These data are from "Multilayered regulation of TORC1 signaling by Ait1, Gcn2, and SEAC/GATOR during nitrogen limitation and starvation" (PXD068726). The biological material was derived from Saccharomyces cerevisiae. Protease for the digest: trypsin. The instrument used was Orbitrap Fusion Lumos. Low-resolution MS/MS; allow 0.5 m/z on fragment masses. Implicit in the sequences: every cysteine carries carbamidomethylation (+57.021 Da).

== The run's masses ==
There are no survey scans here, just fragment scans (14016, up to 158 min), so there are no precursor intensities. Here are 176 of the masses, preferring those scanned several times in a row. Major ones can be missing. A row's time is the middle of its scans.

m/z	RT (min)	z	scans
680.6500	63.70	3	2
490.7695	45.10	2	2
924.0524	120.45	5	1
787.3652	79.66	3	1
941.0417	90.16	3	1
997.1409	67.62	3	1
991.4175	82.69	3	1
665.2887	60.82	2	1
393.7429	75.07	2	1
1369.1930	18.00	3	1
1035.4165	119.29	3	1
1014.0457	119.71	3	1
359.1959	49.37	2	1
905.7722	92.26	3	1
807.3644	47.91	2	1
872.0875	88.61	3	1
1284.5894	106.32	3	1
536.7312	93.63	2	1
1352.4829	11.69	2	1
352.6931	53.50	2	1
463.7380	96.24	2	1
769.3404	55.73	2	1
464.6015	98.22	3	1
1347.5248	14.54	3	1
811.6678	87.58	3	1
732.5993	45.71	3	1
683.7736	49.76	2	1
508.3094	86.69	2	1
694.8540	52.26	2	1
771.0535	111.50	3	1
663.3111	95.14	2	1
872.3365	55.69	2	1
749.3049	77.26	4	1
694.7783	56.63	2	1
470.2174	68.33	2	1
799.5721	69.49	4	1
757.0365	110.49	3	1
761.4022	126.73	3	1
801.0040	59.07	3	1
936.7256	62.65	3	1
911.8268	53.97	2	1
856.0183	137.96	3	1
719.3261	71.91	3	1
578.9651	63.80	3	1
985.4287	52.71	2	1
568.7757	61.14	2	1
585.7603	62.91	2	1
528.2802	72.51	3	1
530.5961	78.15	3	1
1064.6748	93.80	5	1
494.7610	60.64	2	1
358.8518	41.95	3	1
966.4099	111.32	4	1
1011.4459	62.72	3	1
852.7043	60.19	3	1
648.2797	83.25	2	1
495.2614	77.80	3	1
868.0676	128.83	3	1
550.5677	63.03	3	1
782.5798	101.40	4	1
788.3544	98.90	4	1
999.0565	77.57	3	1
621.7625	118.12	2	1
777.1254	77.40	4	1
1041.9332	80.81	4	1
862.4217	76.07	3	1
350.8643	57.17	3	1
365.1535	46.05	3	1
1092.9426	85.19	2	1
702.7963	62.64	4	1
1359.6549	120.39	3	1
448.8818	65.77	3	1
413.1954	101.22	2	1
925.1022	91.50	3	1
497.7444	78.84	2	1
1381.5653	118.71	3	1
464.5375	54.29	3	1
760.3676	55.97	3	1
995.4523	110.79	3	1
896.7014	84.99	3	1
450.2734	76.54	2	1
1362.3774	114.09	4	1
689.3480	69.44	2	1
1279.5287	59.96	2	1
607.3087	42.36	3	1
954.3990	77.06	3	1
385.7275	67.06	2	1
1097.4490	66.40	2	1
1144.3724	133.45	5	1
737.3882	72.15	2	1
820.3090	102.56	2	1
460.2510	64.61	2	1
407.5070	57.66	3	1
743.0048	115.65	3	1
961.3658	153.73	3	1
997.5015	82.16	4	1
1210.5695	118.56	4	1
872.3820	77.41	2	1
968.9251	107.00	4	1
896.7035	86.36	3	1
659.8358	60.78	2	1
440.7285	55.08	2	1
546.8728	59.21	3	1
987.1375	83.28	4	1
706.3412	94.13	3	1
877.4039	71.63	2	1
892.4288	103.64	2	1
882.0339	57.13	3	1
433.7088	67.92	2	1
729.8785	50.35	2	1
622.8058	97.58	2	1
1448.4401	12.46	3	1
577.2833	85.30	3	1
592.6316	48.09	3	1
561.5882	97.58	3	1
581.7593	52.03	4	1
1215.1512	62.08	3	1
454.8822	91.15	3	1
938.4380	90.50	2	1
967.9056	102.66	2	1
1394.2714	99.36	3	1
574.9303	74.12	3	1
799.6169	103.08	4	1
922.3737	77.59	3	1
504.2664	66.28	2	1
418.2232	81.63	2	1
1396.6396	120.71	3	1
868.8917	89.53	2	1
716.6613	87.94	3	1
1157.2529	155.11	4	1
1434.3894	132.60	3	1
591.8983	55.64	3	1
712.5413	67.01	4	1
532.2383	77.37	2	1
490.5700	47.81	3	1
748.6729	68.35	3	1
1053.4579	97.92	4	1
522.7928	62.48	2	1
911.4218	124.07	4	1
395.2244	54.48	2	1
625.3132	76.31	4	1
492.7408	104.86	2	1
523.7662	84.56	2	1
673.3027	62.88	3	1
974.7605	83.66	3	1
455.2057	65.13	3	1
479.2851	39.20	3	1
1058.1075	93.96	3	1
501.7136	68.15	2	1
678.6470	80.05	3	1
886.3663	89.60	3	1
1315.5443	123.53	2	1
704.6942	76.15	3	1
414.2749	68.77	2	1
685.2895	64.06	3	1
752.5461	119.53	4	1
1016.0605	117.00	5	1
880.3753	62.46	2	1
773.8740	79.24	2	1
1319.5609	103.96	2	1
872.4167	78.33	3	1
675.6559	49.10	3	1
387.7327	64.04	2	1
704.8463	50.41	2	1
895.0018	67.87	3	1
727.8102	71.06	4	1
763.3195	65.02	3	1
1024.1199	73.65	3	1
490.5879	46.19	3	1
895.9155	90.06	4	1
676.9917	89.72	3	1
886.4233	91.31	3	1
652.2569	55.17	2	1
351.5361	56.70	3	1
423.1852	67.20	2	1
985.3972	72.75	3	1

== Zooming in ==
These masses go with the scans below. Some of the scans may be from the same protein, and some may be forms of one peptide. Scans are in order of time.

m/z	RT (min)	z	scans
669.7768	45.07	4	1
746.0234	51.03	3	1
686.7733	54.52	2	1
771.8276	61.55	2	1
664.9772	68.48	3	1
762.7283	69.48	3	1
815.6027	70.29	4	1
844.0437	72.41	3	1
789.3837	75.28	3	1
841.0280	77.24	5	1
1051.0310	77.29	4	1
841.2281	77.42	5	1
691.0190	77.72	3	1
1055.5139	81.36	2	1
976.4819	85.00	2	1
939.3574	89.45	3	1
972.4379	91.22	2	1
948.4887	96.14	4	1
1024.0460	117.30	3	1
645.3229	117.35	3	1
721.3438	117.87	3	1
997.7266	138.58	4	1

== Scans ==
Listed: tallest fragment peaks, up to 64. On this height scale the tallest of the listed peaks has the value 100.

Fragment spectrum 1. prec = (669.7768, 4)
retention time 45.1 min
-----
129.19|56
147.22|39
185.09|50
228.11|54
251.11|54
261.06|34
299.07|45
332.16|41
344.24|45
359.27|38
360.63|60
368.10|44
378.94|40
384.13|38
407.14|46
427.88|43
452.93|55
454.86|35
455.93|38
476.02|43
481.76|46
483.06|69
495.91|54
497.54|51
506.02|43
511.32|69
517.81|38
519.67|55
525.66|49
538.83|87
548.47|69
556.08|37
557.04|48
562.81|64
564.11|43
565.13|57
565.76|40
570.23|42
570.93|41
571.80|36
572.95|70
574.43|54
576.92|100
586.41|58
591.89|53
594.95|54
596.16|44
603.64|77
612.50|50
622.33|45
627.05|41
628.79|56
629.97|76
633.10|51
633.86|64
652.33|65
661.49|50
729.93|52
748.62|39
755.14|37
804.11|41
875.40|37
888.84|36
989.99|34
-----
Candidate sequences: {"KVAENM[+15.9949]DADEDNDDDNDNEHINK": "99%"}
Source protein: Serine/threonine-protein kinase STE20 (STE20, Q03497)
Peaks accounted for: y1+ (147.22); y2+ (261.06); y4+ (511.32); b2+ (228.11); b3+ (299.07); b8+ (875.40); b9++ (495.91)

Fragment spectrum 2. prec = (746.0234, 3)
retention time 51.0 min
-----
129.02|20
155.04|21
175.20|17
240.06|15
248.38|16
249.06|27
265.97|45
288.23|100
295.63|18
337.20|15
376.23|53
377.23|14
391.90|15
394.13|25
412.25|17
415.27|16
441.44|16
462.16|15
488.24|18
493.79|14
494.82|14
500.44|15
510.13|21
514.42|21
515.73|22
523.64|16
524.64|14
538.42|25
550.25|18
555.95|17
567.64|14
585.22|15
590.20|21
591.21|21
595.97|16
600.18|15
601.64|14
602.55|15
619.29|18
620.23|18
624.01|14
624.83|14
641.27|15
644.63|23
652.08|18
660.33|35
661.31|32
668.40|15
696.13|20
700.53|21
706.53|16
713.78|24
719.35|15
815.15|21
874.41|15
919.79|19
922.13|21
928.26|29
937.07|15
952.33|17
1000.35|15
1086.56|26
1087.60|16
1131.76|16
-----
Candidate sequences: {"HQQPVASSTVNSNKS[+79.9663]STDIR": "70%", "HQQPVASSTVNSNKSS[+79.9663]TDIR": "15%", "HQQPVASSTVNSNKSST[+79.9663]DIR": "10%"}
Same sequence; the site is what is uncertain.
Source protein: Serine/threonine-protein kinase STE20 (STE20, Q03497)
Peaks accounted for (top candidate): y2+ (288.23); y5+ (591.21); y8+ (1000.35); y17++ (922.13); b2+ (265.97); b3+ (394.13); b5+ (590.20); b5++ (295.63); y6-H3PO4+ (660.33); y18-H3PO4++ (937.07); b2-NH3+ (249.06)

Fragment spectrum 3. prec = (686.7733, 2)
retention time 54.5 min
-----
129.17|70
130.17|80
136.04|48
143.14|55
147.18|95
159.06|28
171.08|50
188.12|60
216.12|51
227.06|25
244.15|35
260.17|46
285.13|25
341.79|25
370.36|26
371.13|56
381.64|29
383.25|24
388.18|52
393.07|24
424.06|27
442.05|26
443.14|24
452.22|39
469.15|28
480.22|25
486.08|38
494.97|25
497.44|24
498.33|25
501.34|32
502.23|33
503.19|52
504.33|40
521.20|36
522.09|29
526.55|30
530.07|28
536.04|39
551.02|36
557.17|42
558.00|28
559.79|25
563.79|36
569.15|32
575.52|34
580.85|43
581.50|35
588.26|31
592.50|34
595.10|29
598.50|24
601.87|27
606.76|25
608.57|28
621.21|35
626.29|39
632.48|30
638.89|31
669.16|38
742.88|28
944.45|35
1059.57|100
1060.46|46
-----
Candidate sequences: {"NTDS[+79.9663]DQEDQIK": "95%"}
Source protein: Probable serine/threonine-protein kinase RTK1 (RTK1, Q12100)
Peaks accounted for: y1+ (147.18); y2+ (260.17); y3+ (388.18); y4+ (503.19); y5+ (632.48); b2+ (216.12); b4+ (498.33); y1-H2O+ (129.17); y3-H2O+ (370.36); y8-H3PO4+ (944.45); y9-H3PO4+ (1059.57); b4-H2O+ (480.22); b5-H2O+ (595.10); a2+ (188.12); y9-H3PO4+ M+1 (1060.46)

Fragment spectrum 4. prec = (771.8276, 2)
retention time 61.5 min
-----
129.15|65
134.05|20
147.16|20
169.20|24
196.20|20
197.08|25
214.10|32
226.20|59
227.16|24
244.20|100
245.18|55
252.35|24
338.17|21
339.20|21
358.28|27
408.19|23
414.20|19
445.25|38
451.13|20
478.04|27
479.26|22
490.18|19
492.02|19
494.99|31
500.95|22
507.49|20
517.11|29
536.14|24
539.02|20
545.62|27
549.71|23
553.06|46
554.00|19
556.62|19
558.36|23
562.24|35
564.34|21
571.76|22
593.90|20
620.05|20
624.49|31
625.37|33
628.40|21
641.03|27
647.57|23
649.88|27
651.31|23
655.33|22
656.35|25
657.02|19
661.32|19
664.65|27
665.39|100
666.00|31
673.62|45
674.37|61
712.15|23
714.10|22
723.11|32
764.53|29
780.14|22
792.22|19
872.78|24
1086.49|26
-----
Candidate sequences: {"QINSAS[+79.9663]HS[+79.9663]LSNPK": "40%", "QINS[+79.9663]ASHS[+79.9663]LSNPK": "35%", "QINS[+79.9663]AS[+79.9663]HSLSNPK": "25%"}
Same sequence; the site is what is uncertain.
Source protein: Serine/threonine-protein kinase STE20 (STE20, Q03497)
Peaks accounted for (top candidate): y1+ (147.16); y2+ (244.20); y3+ (358.28); y4+ (445.25); y5+ (558.36); y11++ (651.31); y1-H2O+ (129.15); y2-H2O+ (226.20); y7-H3PO4+ (764.53); b3-H2O+ (338.17); b3-NH3+ (339.20); b9-H3PO4++ (500.95); a2+ (214.10); parent-H3PO4++ (723.11)

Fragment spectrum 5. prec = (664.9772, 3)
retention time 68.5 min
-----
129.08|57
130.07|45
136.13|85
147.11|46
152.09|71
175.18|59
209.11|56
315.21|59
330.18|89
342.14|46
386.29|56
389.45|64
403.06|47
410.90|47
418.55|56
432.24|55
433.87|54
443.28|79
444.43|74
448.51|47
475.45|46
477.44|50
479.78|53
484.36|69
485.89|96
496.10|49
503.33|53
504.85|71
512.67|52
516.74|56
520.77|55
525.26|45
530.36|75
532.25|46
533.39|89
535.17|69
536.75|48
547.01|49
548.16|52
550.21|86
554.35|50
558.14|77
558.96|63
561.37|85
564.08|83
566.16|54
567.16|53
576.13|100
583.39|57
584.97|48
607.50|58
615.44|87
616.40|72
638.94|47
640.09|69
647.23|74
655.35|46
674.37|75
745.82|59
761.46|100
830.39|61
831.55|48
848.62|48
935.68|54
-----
Candidate sequences: {"RASS[+79.9663]SSNNSSSSSITTALR": "20%", "RASSS[+79.9663]SNNSSSSSITTALR": "20%", "RASSSSNNS[+79.9663]SSSSITTALR": "20%", "RASSSS[+79.9663]NNSSSSSITTALR": "20%"}
Same sequence; the site is what is uncertain.
Source protein: Serine/threonine-protein kinase STE20 (STE20, Q03497), if the peptide is right
Peaks accounted for (top candidate): y1+ (175.18); y5+ (561.37); y6+ (674.37); y7+ (761.46); y8+ (848.62); b3+ (315.21); a1+ (129.08)

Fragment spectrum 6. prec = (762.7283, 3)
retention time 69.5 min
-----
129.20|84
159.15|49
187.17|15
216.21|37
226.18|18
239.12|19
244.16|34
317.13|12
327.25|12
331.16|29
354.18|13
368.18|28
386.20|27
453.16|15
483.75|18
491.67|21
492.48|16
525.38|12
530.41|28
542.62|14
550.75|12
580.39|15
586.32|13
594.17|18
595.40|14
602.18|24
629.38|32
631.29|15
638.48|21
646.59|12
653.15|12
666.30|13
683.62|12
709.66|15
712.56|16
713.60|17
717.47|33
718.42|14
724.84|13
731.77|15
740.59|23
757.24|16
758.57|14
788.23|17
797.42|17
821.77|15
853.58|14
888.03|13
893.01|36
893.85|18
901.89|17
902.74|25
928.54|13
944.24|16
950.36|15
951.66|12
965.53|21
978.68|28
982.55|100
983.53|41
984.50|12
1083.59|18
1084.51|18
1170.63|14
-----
Candidate sequences: {"SKTS[+79.9663]PIISTAHTPQQVAQSPK": "85%", "SKTSPIIS[+79.9663]TAHTPQQVAQSPK": "5%", "SKTSPIIST[+79.9663]AHTPQQVAQSPK": "5%"}
Same sequence; the site is what is uncertain.
Source protein: Serine/threonine-protein kinase STE20 (STE20, Q03497)
Peaks accounted for (top candidate): y2+ (244.16); y3+ (331.16); y5+ (530.41); y6+ (629.38); y9+ (982.55); y10+ (1083.59); y10++ (542.62); y12++ (646.59); y14++ (740.59); y15++ (797.42); y16++ (853.58); y17++ (901.89); b2+ (216.21); b3+ (317.13); b3++ (159.15); b18++ (978.68); y1-H2O+ (129.20); y2-H2O+ (226.18); y9-NH3+ (965.53); y17-H2O++ (893.01); b4-H3PO4+ (386.20); a6+ (666.30); y9+ M+1 (983.53)

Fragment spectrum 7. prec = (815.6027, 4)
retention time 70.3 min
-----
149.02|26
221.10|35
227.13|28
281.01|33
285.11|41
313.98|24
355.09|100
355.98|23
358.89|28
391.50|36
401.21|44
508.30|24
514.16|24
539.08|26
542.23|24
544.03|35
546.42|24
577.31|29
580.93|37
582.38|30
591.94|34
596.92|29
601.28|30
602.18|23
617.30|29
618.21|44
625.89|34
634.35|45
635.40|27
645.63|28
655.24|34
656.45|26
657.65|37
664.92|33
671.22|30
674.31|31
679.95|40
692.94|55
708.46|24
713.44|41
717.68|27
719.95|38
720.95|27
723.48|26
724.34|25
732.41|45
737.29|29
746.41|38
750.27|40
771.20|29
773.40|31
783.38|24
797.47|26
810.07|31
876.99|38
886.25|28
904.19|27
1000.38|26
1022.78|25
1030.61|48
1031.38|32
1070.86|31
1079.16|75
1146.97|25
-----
Candidate sequences: {"HFMDSQASTPGSVELQHNSSSGSDDTSS[+79.9663]RK": "25%", "HFMDSQASTPGSVELQHNSSSGSDDTS[+79.9663]SRK": "20%", "HFMDSQASTPGSVELQHNSSSGSDDT[+79.9663]SSRK": "10%", "HFMDSQASTPGSVELQHNSSSGS[+79.9663]DDTSSRK": "10%"}
Same sequence; the site is what is uncertain.
Source protein: Probable serine/threonine-protein kinase RTK1 (RTK1, Q12100), if the peptide is right
Peaks accounted for (top candidate): y6+ (773.40); b2+ (285.11); b5+ (618.21); b6+ (746.41); b8+ (904.19); b20++ (1070.86); y20-H3PO4++ (1030.61); b8-H2O+ (886.25); y20+++ or y21-H3PO4+++ (719.95); y21-H3PO4++ or y20++ (1079.16)

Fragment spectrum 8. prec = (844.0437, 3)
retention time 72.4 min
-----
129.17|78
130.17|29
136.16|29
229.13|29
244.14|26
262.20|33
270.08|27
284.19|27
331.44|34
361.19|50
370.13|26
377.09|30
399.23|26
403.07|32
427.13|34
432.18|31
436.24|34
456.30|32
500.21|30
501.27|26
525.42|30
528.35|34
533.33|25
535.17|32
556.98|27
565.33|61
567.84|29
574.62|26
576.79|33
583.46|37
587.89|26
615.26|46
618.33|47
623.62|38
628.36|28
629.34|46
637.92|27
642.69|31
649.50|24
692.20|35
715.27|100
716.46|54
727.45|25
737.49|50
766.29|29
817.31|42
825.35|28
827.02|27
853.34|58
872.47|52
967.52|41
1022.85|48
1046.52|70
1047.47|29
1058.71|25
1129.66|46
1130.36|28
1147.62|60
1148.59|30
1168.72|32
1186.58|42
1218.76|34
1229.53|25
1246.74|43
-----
Candidate sequences: {"RIEETSTNDTVEGESS[+79.9663]PDAAVSR": "85%", "RIEETSTNDTVEGES[+79.9663]SPDAAVSR": "15%"}
Same sequence; the site is what is uncertain.
Source protein: Vacuolar protein sorting-associated protein 72 (VPS72, Q03388)
Peaks accounted for (top candidate): y2+ (262.20); y3+ (361.19); y4+ (432.18); y6+ (618.33); y7+ (715.27); y12++ (642.69); y13++ (692.20); b2+ (270.08); b3+ (399.23); b4+ (528.35); b5+ (629.34); b7+ (817.31); b9+ (1046.52); b10+ (1147.62); b10++ (574.62); b11+ (1246.74); b11++ (623.62); b15++ (825.35); y2-H2O+ (244.14); a1+ (129.17); b9+ M+1 (1047.47); b10+ M+1 (1148.59)

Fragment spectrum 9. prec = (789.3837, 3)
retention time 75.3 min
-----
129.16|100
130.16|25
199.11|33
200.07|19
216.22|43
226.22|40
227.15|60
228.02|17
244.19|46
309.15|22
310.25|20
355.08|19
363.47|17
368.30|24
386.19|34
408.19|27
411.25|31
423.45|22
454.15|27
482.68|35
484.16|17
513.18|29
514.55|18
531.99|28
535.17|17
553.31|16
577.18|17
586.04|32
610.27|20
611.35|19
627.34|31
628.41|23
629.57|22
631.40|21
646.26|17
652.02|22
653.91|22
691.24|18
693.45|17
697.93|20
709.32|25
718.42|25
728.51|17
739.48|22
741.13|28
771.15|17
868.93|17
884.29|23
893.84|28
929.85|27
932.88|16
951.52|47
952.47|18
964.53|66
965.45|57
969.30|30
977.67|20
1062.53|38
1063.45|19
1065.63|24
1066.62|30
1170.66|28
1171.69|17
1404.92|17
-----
Against scan 6, the neutral mass is about 79.97 Da heavier. The peaks in common include that scan's b2+ and y2+. Moved by the same mass, divided by the ion's charge: scan 6's y3+ to 411.25, y5+ to 610.27, y6+ to 709.32, y9+ to 1062.53, y16++ to 893.84.
Candidate sequences: {"SKTS[+79.9663]PIISTAHTPQQVAQS[+79.9663]PK": "50%", "SKTSPIIS[+79.9663]TAHTPQQVAQS[+79.9663]PK": "25%", "SKTSPIIST[+79.9663]AHTPQQVAQS[+79.9663]PK": "20%"}
Same sequence; the site is what is uncertain.
Source protein: Serine/threonine-protein kinase STE20 (STE20, Q03497)
Peaks accounted for (top candidate): y2+ (244.19); y3+ (411.25); y5+ (610.27); y6+ (709.32); y8+ (965.45); y9+ (1062.53); y9++ (531.99); y16++ (893.84); b2+ (216.22); b4+ (484.16); b10+ (1066.62); y1-H2O+ (129.16); y2-H2O+ (226.22); y2-NH3+ (227.15); y7-H3PO4+ (739.48); y9-H3PO4+ (964.53); y10-H3PO4+ (1065.63); b2-NH3+ (199.11); b4-H3PO4+ (386.19); b18-H3PO4++ (929.85); y9+ M+1 (1063.45)

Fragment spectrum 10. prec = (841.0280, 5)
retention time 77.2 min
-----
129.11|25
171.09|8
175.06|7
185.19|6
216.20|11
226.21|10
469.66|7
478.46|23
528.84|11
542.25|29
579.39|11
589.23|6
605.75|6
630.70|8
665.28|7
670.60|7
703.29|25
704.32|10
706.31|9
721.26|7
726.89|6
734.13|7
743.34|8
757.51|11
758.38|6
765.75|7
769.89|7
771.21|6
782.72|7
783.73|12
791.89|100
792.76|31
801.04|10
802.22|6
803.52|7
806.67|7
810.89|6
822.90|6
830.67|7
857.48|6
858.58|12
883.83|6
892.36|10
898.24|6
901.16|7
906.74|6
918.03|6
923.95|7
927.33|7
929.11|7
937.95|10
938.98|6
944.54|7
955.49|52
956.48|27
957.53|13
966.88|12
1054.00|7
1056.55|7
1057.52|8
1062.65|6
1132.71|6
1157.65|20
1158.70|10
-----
Candidate sequences: {"SKTS[+79.9663]PIISTAHTPQQVAQS[+79.9663]PKAPAQETVTTPTSKPAQAR": "25%", "SKTS[+79.9663]PIISTAHT[+79.9663]PQQVAQSPKAPAQETVTTPTSKPAQAR": "10%", "SKTSPIISTAHT[+79.9663]PQQVAQS[+79.9663]PKAPAQETVTTPTSKPAQAR": "5%", "SKT[+79.9663]S[+79.9663]PIISTAHTPQQVAQSPKAPAQETVTTPTSKPAQAR": "5%"}
Same sequence; the site is what is uncertain.
Source protein: Serine/threonine-protein kinase STE20 (STE20, Q03497), if the peptide is right
Peaks accounted for (top candidate): y1+ (175.06); y5+ (542.25); y7+ (757.51); y8+ (858.58); y9+ (955.49); y9++ (478.46); y10+ (1056.55); y10++ (528.84); y11+ (1157.65); y11++ (579.39); y17++ (892.36); y27+++ (966.88); b2+ (216.20); b21+++ (783.73); y7+ M+1 (758.38); y9+ M+1 (956.48); y11+ M+1 (1158.70)

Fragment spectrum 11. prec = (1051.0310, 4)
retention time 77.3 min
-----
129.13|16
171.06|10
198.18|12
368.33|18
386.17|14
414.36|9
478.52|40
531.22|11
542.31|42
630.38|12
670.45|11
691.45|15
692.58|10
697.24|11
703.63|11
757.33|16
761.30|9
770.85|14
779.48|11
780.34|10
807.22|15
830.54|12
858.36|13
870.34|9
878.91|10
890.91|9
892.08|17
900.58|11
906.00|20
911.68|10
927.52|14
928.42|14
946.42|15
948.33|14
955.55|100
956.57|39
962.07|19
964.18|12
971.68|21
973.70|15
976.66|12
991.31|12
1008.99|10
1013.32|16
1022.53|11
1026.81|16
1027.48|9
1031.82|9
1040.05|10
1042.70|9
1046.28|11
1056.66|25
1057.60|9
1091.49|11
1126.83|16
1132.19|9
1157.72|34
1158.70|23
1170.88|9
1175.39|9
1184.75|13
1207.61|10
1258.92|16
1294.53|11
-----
Candidate sequences: {"SKTS[+79.9663]PIISTAHTPQQVAQS[+79.9663]PKAPAQETVTTPTSKPAQAR": "45%", "S[+79.9663]KTSPIISTAHTPQQVAQS[+79.9663]PKAPAQETVTTPTSKPAQAR": "25%", "SKT[+79.9663]SPIISTAHTPQQVAQS[+79.9663]PKAPAQETVTTPTSKPAQAR": "10%"}
Same sequence; the site is what is uncertain.
Source protein: Serine/threonine-protein kinase STE20 (STE20, Q03497), if the peptide is right
Peaks accounted for (top candidate): y5+ (542.31); y6+ (670.45); y7+ (757.33); y8+ (858.36); y9+ (955.55); y9++ (478.52); y10+ (1056.66); y11+ (1157.72); y18++ (927.52); y20++ (1040.05); b16++ (878.91); b23++ (1258.92); b24++ (1294.53); b2-H2O+ (198.18); b4-H3PO4+ (386.17); b19-H3PO4++ or y29-H3PO4+++ (1013.32); parent-H3PO4++++ (1026.81); y9+ M+1 (956.57); y10+ M+1 (1057.60); y11+ M+1 (1158.70)

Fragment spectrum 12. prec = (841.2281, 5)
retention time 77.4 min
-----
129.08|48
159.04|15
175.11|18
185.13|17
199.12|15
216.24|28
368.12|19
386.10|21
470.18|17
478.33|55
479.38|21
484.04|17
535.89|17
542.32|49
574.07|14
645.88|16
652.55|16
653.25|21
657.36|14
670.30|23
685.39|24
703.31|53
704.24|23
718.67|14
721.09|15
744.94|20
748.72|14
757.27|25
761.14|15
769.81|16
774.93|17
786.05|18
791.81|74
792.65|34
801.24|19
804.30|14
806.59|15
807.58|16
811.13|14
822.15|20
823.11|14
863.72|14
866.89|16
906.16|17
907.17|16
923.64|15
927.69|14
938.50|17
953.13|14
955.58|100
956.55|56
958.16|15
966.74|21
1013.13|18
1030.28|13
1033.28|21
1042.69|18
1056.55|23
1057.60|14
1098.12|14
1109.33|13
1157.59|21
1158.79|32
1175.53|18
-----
Candidate sequences: {"SKTS[+79.9663]PIISTAHTPQQVAQS[+79.9663]PKAPAQETVTTPTSKPAQAR at M+1": "45%", "SKTS[+79.9663]PIISTAHT[+79.9663]PQQVAQSPKAPAQETVTTPTSKPAQAR at M+1": "15%", "SKTS[+79.9663]PIIS[+79.9663]TAHTPQQVAQSPKAPAQETVTTPTSKPAQAR at M+1": "5%", "SKTS[+79.9663]PIISTAHTPQQVAQSPKAPAQET[+79.9663]VTTPTSKPAQAR at M+1": "5%"}
Same sequence; the site is what is uncertain.
Source protein: Serine/threonine-protein kinase STE20 (STE20, Q03497), if the peptide is right
Peaks accounted for (top candidate): y1+ (175.11); y5+ (542.32); y6+ (670.30); y7+ (757.27); y9+ (955.58); y9++ (478.33); y10+ (1056.55); y11+ (1157.59); y18++ (927.69); y27+++ (966.74); b2+ (216.24); b3++ (159.04); b4+ (484.04); y9-NH3+ (938.50); b2-NH3+ (199.12); b4-H3PO4+ (386.10); b19-H3PO4++ (1013.13); y6-NH3+ or b12++ (653.25); y9+ M+1 (956.55); y10+ M+1 (1057.60)

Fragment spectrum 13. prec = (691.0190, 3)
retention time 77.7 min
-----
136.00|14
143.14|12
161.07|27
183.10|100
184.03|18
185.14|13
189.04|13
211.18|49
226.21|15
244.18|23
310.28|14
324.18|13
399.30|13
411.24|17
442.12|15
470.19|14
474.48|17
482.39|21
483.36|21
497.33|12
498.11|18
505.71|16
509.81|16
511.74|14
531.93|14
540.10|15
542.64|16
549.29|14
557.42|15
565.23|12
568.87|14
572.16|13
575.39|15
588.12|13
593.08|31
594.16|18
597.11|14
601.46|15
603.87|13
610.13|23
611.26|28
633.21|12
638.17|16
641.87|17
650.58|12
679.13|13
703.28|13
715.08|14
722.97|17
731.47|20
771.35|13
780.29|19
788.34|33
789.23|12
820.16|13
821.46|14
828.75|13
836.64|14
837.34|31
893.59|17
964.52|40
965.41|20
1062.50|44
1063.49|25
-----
Candidate sequences: {"TSPIISTAHTPQQVAQS[+79.9663]PK": "99%"}
Source protein: Serine/threonine-protein kinase STE20 (STE20, Q03497)
Peaks accounted for: y2+ (244.18); y3+ (411.24); y5+ (610.13); y7+ (837.34); y8+ (965.41); y9+ (1062.50); y9++ (531.93); y14++ (780.29); y16++ (893.59); b2+ (189.04); b4+ (399.30); b10++ (505.71); y6-H3PO4+ (611.26); y9-H3PO4+ (964.52); y15-H3PO4++ (788.34); a2+ (161.07); b14++ or y14-H3PO4++ (731.47); b8+ or y14-H2O++ (771.35); y9+ M+1 (1063.49)

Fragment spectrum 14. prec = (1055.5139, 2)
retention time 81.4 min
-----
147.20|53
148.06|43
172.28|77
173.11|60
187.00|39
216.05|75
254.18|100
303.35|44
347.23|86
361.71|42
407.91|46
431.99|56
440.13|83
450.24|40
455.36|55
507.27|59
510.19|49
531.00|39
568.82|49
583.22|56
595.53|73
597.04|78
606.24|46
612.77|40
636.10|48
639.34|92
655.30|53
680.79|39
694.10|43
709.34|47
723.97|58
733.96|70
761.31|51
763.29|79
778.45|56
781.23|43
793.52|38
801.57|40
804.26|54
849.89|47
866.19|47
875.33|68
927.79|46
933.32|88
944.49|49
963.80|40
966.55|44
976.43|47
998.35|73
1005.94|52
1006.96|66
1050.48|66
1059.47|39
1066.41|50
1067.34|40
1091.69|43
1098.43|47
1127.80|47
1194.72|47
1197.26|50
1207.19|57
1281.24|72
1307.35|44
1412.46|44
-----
Candidate sequences: {"RPSVT[+79.9663]AAQQESACEGVLVK": "65%", "RPSVTAAQQES[+79.9663]ACEGVLVK": "25%", "RPS[+79.9663]VTAAQQESACEGVLVK": "5%"}
Same sequence; the site is what is uncertain.
Source protein: Alpha1-proteinase inhibitor-degradation deficient protein 37 (ADD37, Q03233)
Peaks accounted for (top candidate): y7+ (804.26); y8+ (875.33); b2+ (254.18); b4+ (440.13); b7+ (763.29); b10-H3PO4+ (1050.48); parent-H3PO4++ (1006.96)

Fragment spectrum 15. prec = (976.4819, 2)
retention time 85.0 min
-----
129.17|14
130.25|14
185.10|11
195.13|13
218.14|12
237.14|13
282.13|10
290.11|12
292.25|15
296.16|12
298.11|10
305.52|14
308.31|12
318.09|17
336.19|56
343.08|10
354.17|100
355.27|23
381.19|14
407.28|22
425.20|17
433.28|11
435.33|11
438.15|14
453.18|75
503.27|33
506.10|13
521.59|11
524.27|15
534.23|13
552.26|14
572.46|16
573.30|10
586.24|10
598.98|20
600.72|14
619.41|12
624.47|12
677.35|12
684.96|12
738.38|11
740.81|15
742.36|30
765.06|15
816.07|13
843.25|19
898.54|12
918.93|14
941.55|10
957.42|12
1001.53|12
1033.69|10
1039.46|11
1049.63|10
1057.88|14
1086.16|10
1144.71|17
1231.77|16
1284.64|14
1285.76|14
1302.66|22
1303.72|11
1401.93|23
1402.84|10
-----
Candidate sequences: {"ESHVVASSTLTGIS[+79.9663]PTSAK": "95%"}
Source protein: Probable serine/threonine-protein kinase RTK1 (RTK1, Q12100)
Peaks accounted for: y2+ (218.14); y5+ (503.27); y9+ (941.55); b3+ (354.17); b4+ (453.18); b5+ (552.26); b9+ (898.54); y1-H2O+ (129.17); y8-H3PO4+ (742.36); y12-H3PO4+ (1144.71); y13-H3PO4+ (1231.77); y14-H3PO4+ (1302.66); y15-H3PO4+ (1401.93); b3-H2O+ (336.19); b4-H2O+ (435.33); b5-H2O+ (534.23); a4+ (425.20); a5+ (524.27); b3+ M+1 (355.27); y14-H3PO4+ M+1 (1303.72); y15-H3PO4+ M+1 (1402.84)

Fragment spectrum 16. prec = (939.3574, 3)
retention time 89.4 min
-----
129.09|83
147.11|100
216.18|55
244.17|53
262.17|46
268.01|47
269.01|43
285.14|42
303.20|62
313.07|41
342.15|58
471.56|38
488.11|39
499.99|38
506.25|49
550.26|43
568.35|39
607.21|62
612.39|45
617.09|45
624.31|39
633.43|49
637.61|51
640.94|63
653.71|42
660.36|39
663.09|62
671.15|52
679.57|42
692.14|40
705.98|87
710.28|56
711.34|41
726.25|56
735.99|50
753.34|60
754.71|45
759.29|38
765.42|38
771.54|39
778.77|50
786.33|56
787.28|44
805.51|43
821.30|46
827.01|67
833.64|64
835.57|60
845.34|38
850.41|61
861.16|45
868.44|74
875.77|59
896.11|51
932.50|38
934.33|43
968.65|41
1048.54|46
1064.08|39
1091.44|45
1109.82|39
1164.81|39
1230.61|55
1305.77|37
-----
Candidate sequences: {"TNNCDDNNDS[+79.9663]KET[+79.9663]VNLDVTEDDK at M+1": "65%", "T[+79.9663]NNCDDNNDS[+79.9663]KETVNLDVTEDDK at M+1": "25%", "T[+79.9663]NNCDDNNDSKET[+79.9663]VNLDVTEDDK at M+1": "5%"}
Same sequence; the site is what is uncertain.
Source protein: Serine/threonine-protein kinase STE20 (STE20, Q03497)
Peaks accounted for (top candidate): y1+ (147.11); y2+ (262.17); y4+ (506.25); y5+ (607.21); y7+ (821.30); b2+ (216.18); b11++ (679.57); y1-H2O+ (129.09); b14-H3PO4++ (835.57); y8+ or y15++ (934.33); y9+ or y17++ (1048.54)

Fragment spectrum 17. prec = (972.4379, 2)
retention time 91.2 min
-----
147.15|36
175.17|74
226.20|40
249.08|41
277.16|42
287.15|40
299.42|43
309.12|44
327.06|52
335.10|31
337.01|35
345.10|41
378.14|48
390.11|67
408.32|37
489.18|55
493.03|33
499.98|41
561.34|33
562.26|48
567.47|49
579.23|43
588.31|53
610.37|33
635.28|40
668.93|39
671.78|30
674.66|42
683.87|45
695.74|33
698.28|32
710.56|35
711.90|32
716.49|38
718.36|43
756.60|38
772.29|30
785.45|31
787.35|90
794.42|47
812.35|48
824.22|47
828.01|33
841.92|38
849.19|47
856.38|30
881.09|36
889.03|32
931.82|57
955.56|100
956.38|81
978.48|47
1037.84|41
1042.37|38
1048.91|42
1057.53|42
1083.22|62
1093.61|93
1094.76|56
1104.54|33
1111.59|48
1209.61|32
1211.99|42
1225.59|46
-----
Candidate sequences: {"ENTFENSS[+79.9663]PAAQVVSQR": "85%", "ENTFENS[+79.9663]SPAAQVVSQR": "10%"}
Same sequence; the site is what is uncertain.
Source protein: Vacuolar protein sorting-associated protein 72 (VPS72, Q03388)
Peaks accounted for (top candidate): y1+ (175.17); y3+ (390.11); y4+ (489.18); y5+ (588.31); y6+ (716.49); y7+ (787.35); y9+ (955.56); y11+ (1209.61); b3+ (345.10); y11-H3PO4+ (1111.59); y12-H3PO4+ (1225.59); b3-H2O+ (327.06); b15-H3PO4++ (772.29)

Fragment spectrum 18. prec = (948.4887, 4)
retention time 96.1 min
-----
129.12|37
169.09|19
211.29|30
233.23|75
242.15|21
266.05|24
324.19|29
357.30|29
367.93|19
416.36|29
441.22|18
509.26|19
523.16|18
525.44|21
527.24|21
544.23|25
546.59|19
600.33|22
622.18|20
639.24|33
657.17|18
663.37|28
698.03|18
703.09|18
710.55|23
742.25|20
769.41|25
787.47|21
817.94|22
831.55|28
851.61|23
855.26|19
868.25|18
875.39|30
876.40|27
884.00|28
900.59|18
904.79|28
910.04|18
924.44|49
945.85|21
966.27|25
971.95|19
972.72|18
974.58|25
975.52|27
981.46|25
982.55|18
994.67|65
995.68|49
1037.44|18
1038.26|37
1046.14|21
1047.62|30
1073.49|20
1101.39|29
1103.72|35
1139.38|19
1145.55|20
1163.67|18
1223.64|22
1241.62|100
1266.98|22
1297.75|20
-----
Candidate sequences: {"FIPSRPAPKPPSS[+79.9663]ASASAPIIKSPVM[+15.9949]NSAANVS[+79.9663]PLK": "25%", "FIPSRPAPKPPS[+79.9663]SASASAPIIKSPVM[+15.9949]NSAANVS[+79.9663]PLK": "20%", "FIPSRPAPKPPSSASASAPIIKS[+79.9663]PVM[+15.9949]NSAANVS[+79.9663]PLK": "20%", "FIPSRPAPKPPSSAS[+79.9663]ASAPIIKSPVM[+15.9949]NSAANVS[+79.9663]PLK": "20%"}
Same sequence; the site is what is uncertain.
Source protein: Serine/threonine-protein kinase STE20 (STE20, Q03497)
Peaks accounted for (top candidate): y3+ (357.30); y18++ (981.46); b7+ (769.41); b9+ (994.67); b10++ (546.59); b26+++ (904.79); y1-H2O+ (129.12); y2-H2O+ (242.15); y5-H3PO4+ (525.44); y6-H3PO4+ (639.24); y7-H3PO4+ (710.55); b16-H3PO4++ (787.47); a2+ (233.23); parent-H3PO4++++ (924.44); b9+ M+1 (995.68)

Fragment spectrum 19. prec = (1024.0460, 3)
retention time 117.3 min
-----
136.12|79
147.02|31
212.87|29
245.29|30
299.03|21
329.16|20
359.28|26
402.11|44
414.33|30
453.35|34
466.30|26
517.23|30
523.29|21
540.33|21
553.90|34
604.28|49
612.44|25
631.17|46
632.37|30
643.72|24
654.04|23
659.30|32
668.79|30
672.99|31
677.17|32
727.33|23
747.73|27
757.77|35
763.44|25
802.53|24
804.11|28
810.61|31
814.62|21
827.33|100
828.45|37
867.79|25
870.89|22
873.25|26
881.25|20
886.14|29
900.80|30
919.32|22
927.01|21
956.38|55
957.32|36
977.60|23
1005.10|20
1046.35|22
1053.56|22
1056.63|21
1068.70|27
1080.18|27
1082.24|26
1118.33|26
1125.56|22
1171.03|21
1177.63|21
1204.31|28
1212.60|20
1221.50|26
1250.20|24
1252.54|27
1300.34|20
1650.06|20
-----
Candidate sequences: {"NNDDDDDDSYDEY[+79.9663]EDDVEPVNDLNR": "40%", "NNDDDDDDSY[+79.9663]DEYEDDVEPVNDLNR": "30%", "NNDDDDDDS[+79.9663]YDEYEDDVEPVNDLNR": "15%"}
Same sequence; the site is what is uncertain.
Source protein: Probable lipase MIL1 (MIL1, P43564)
Peaks accounted for (top candidate): y3+ (402.11); y4+ (517.23); y5+ (631.17); y7+ (827.33); y7++ (414.33); y8+ (956.38); y11++ (643.72); b7+ (804.11); b19++ (1171.03); imm(Y) (136.12); y7+ M+1 (828.45); y8+ M+1 (957.32)

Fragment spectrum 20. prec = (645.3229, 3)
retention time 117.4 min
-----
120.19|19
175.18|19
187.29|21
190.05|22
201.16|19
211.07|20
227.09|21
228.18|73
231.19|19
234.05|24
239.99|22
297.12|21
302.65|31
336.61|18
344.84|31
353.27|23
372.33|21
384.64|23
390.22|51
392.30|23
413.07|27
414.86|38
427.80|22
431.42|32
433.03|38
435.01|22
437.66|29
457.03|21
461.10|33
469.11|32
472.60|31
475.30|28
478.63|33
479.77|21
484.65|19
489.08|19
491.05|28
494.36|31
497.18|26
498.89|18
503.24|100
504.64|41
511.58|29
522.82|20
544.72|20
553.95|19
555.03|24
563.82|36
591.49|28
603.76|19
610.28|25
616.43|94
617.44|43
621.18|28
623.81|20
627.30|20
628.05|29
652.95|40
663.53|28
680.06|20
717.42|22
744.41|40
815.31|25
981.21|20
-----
Candidate sequences: {"INPPQS[+79.9663]PNNFQLLSAGR at M+1": "90%"}
Source protein: Probable lipase MIL1 (MIL1, P43564)
Peaks accounted for: y1+ (175.18); y4+ (390.22); y6+ (616.43); y7+ (744.41); b2+ (228.18); b6+ (717.42); b2-NH3+ (211.07); b11-H3PO4++ (610.28); a3+ (297.12); y5+ or y9++ (503.24); imm(F) (120.19); y6+ M+1 (617.44)

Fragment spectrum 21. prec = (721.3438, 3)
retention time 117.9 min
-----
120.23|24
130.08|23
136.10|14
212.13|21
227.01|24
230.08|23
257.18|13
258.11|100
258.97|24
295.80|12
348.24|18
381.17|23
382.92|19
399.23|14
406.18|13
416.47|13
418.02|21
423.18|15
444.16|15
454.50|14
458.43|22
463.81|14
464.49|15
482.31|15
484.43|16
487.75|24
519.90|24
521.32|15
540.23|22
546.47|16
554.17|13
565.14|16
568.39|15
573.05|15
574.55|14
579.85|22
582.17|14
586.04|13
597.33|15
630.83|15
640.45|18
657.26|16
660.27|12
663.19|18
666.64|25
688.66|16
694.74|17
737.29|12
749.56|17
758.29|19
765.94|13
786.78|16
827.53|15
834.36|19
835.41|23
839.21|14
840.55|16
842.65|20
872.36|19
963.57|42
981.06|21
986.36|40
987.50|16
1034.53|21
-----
Candidate sequences: {"S[+79.9663]RALGTPAFFAPELCSTEK": "25%"}
Source protein: Serine/threonine-protein kinase TOS3 (TOS3, P43637), if the peptide is right
Peaks accounted for: y6+ (737.29); y8+ (963.57); y9+ (1034.53); b8+ (834.36); b8++ (418.02); y2-H2O+ (258.11); b6-H3PO4+ (568.39); y8++ or b9-H2O++ (482.31); b5+ or b10++ (565.14); imm(F) (120.23)

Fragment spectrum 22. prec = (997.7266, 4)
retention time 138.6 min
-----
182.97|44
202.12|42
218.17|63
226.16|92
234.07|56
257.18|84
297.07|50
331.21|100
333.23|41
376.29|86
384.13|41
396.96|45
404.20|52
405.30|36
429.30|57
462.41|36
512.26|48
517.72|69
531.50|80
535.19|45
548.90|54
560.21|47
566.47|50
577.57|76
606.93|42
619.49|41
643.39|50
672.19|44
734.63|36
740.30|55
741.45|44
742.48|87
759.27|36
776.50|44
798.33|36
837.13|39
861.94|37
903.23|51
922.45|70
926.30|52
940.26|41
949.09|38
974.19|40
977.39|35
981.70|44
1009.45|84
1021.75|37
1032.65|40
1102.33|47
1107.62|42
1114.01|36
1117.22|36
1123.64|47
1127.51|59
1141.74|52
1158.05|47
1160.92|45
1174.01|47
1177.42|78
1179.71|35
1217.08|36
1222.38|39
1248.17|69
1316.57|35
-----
Candidate sequences: {"AANFIQNQSPQFNSPYDSNNSNTNLNSLS[+79.9663]PQAILAK": "75%", "AANFIQNQSPQFNS[+79.9663]PYDSNNSNTNLNSLSPQAILAK": "5%"}
Same sequence; the site is what is uncertain.
Source protein: SWI/SNF chromatin-remodeling complex subunit SWI1 (SWI1, P09547), if the peptide is right
Peaks accounted for (top candidate): y2+ (218.17); y3+ (331.21); y6+ (643.39); y10+ (1107.62); b3+ (257.18); b4+ (404.20); y11-H3PO4+ or y21-H3PO4++ (1123.64)

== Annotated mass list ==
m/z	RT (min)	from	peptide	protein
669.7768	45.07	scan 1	KVAENM[+15.9949]DADEDNDDDNDNEHINK	STE20
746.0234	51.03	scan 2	HQQPVASSTVNSNKS[+79.9663]STDIR (site uncertain)	STE20
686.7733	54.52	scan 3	NTDS[+79.9663]DQEDQIK	RTK1
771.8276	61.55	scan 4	QINSAS[+79.9663]HS[+79.9663]LSNPK (site uncertain)	STE20
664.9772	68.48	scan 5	RASS[+79.9663]SSNNSSSSSITTALR (only a guess)	STE20, if the peptide is right
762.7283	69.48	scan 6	SKTS[+79.9663]PIISTAHTPQQVAQSPK (site uncertain)	STE20
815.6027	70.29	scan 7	HFMDSQASTPGSVELQHNSSSGSDDTSS[+79.9663]RK (only a guess)	RTK1, if the peptide is right
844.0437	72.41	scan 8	RIEETSTNDTVEGESS[+79.9663]PDAAVSR (site uncertain)	VPS72
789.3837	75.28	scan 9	SKTS[+79.9663]PIISTAHTPQQVAQS[+79.9663]PK (site uncertain)	STE20
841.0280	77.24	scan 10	SKTS[+79.9663]PIISTAHTPQQVAQS[+79.9663]PKAPAQETVTTPTSKPAQAR (only a guess)	STE20, if the peptide is right
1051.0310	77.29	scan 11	SKTS[+79.9663]PIISTAHTPQQVAQS[+79.9663]PKAPAQETVTTPTSKPAQAR (only a guess)	STE20, if the peptide is right
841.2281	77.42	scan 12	SKTS[+79.9663]PIISTAHTPQQVAQS[+79.9663]PKAPAQETVTTPTSKPAQAR at M+1 (only a guess)	STE20, if the peptide is right
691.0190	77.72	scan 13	TSPIISTAHTPQQVAQS[+79.9663]PK	STE20
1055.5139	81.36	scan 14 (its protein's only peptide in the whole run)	RPSVT[+79.9663]AAQQESACEGVLVK (site uncertain)	ADD37 (rests on one peptide)
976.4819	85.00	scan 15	ESHVVASSTLTGIS[+79.9663]PTSAK	RTK1
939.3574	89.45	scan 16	TNNCDDNNDS[+79.9663]KET[+79.9663]VNLDVTEDDK at M+1 (site uncertain)	STE20
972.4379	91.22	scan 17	ENTFENSS[+79.9663]PAAQVVSQR (site uncertain)	VPS72
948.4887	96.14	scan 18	FIPSRPAPKPPSS[+79.9663]ASASAPIIKSPVM[+15.9949]NSAANVS[+79.9663]PLK (site uncertain)	STE20
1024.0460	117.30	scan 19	NNDDDDDDSYDEY[+79.9663]EDDVEPVNDLNR (site uncertain)	MIL1
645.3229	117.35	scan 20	INPPQS[+79.9663]PNNFQLLSAGR at M+1	MIL1
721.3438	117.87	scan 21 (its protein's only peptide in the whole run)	S[+79.9663]RALGTPAFFAPELCSTEK (only a guess)	TOS3, if the peptide is right (rests on one peptide)
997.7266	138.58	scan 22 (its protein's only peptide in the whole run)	AANFIQNQSPQFNSPYDSNNSNTNLNSLS[+79.9663]PQAILAK (uncertain)	SWI1, if the peptide is right (rests on one peptide)

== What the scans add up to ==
- Scans 1, 2, 4, 6, 9, 13, 16 and 18: 7 peptides of Serine/threonine-protein kinase STE20 (STE20, Q03497). These scans cover residues 181-200, 221-233, 470-505, 544-564 and 892-937 of its 939 residues. Scans 5, 10, 11 and 12 may belong here too.
- Scans 3 and 15: 2 peptides of Probable serine/threonine-protein kinase RTK1 (RTK1, Q12100). These scans cover residues 57-67 and 91-109 of its 620 residues. Scan 7 may belong here too.
- Scans 8 and 17: 2 peptides of Vacuolar protein sorting-associated protein 72 (VPS72, Q03388). These scans cover residues 371-393 and 465-481 of its 795 residues.
- Scans 19 and 20: 2 peptides of Probable lipase MIL1 (MIL1, P43564). These scans cover residues 251-275 and 1032-1048 of its 1073 residues.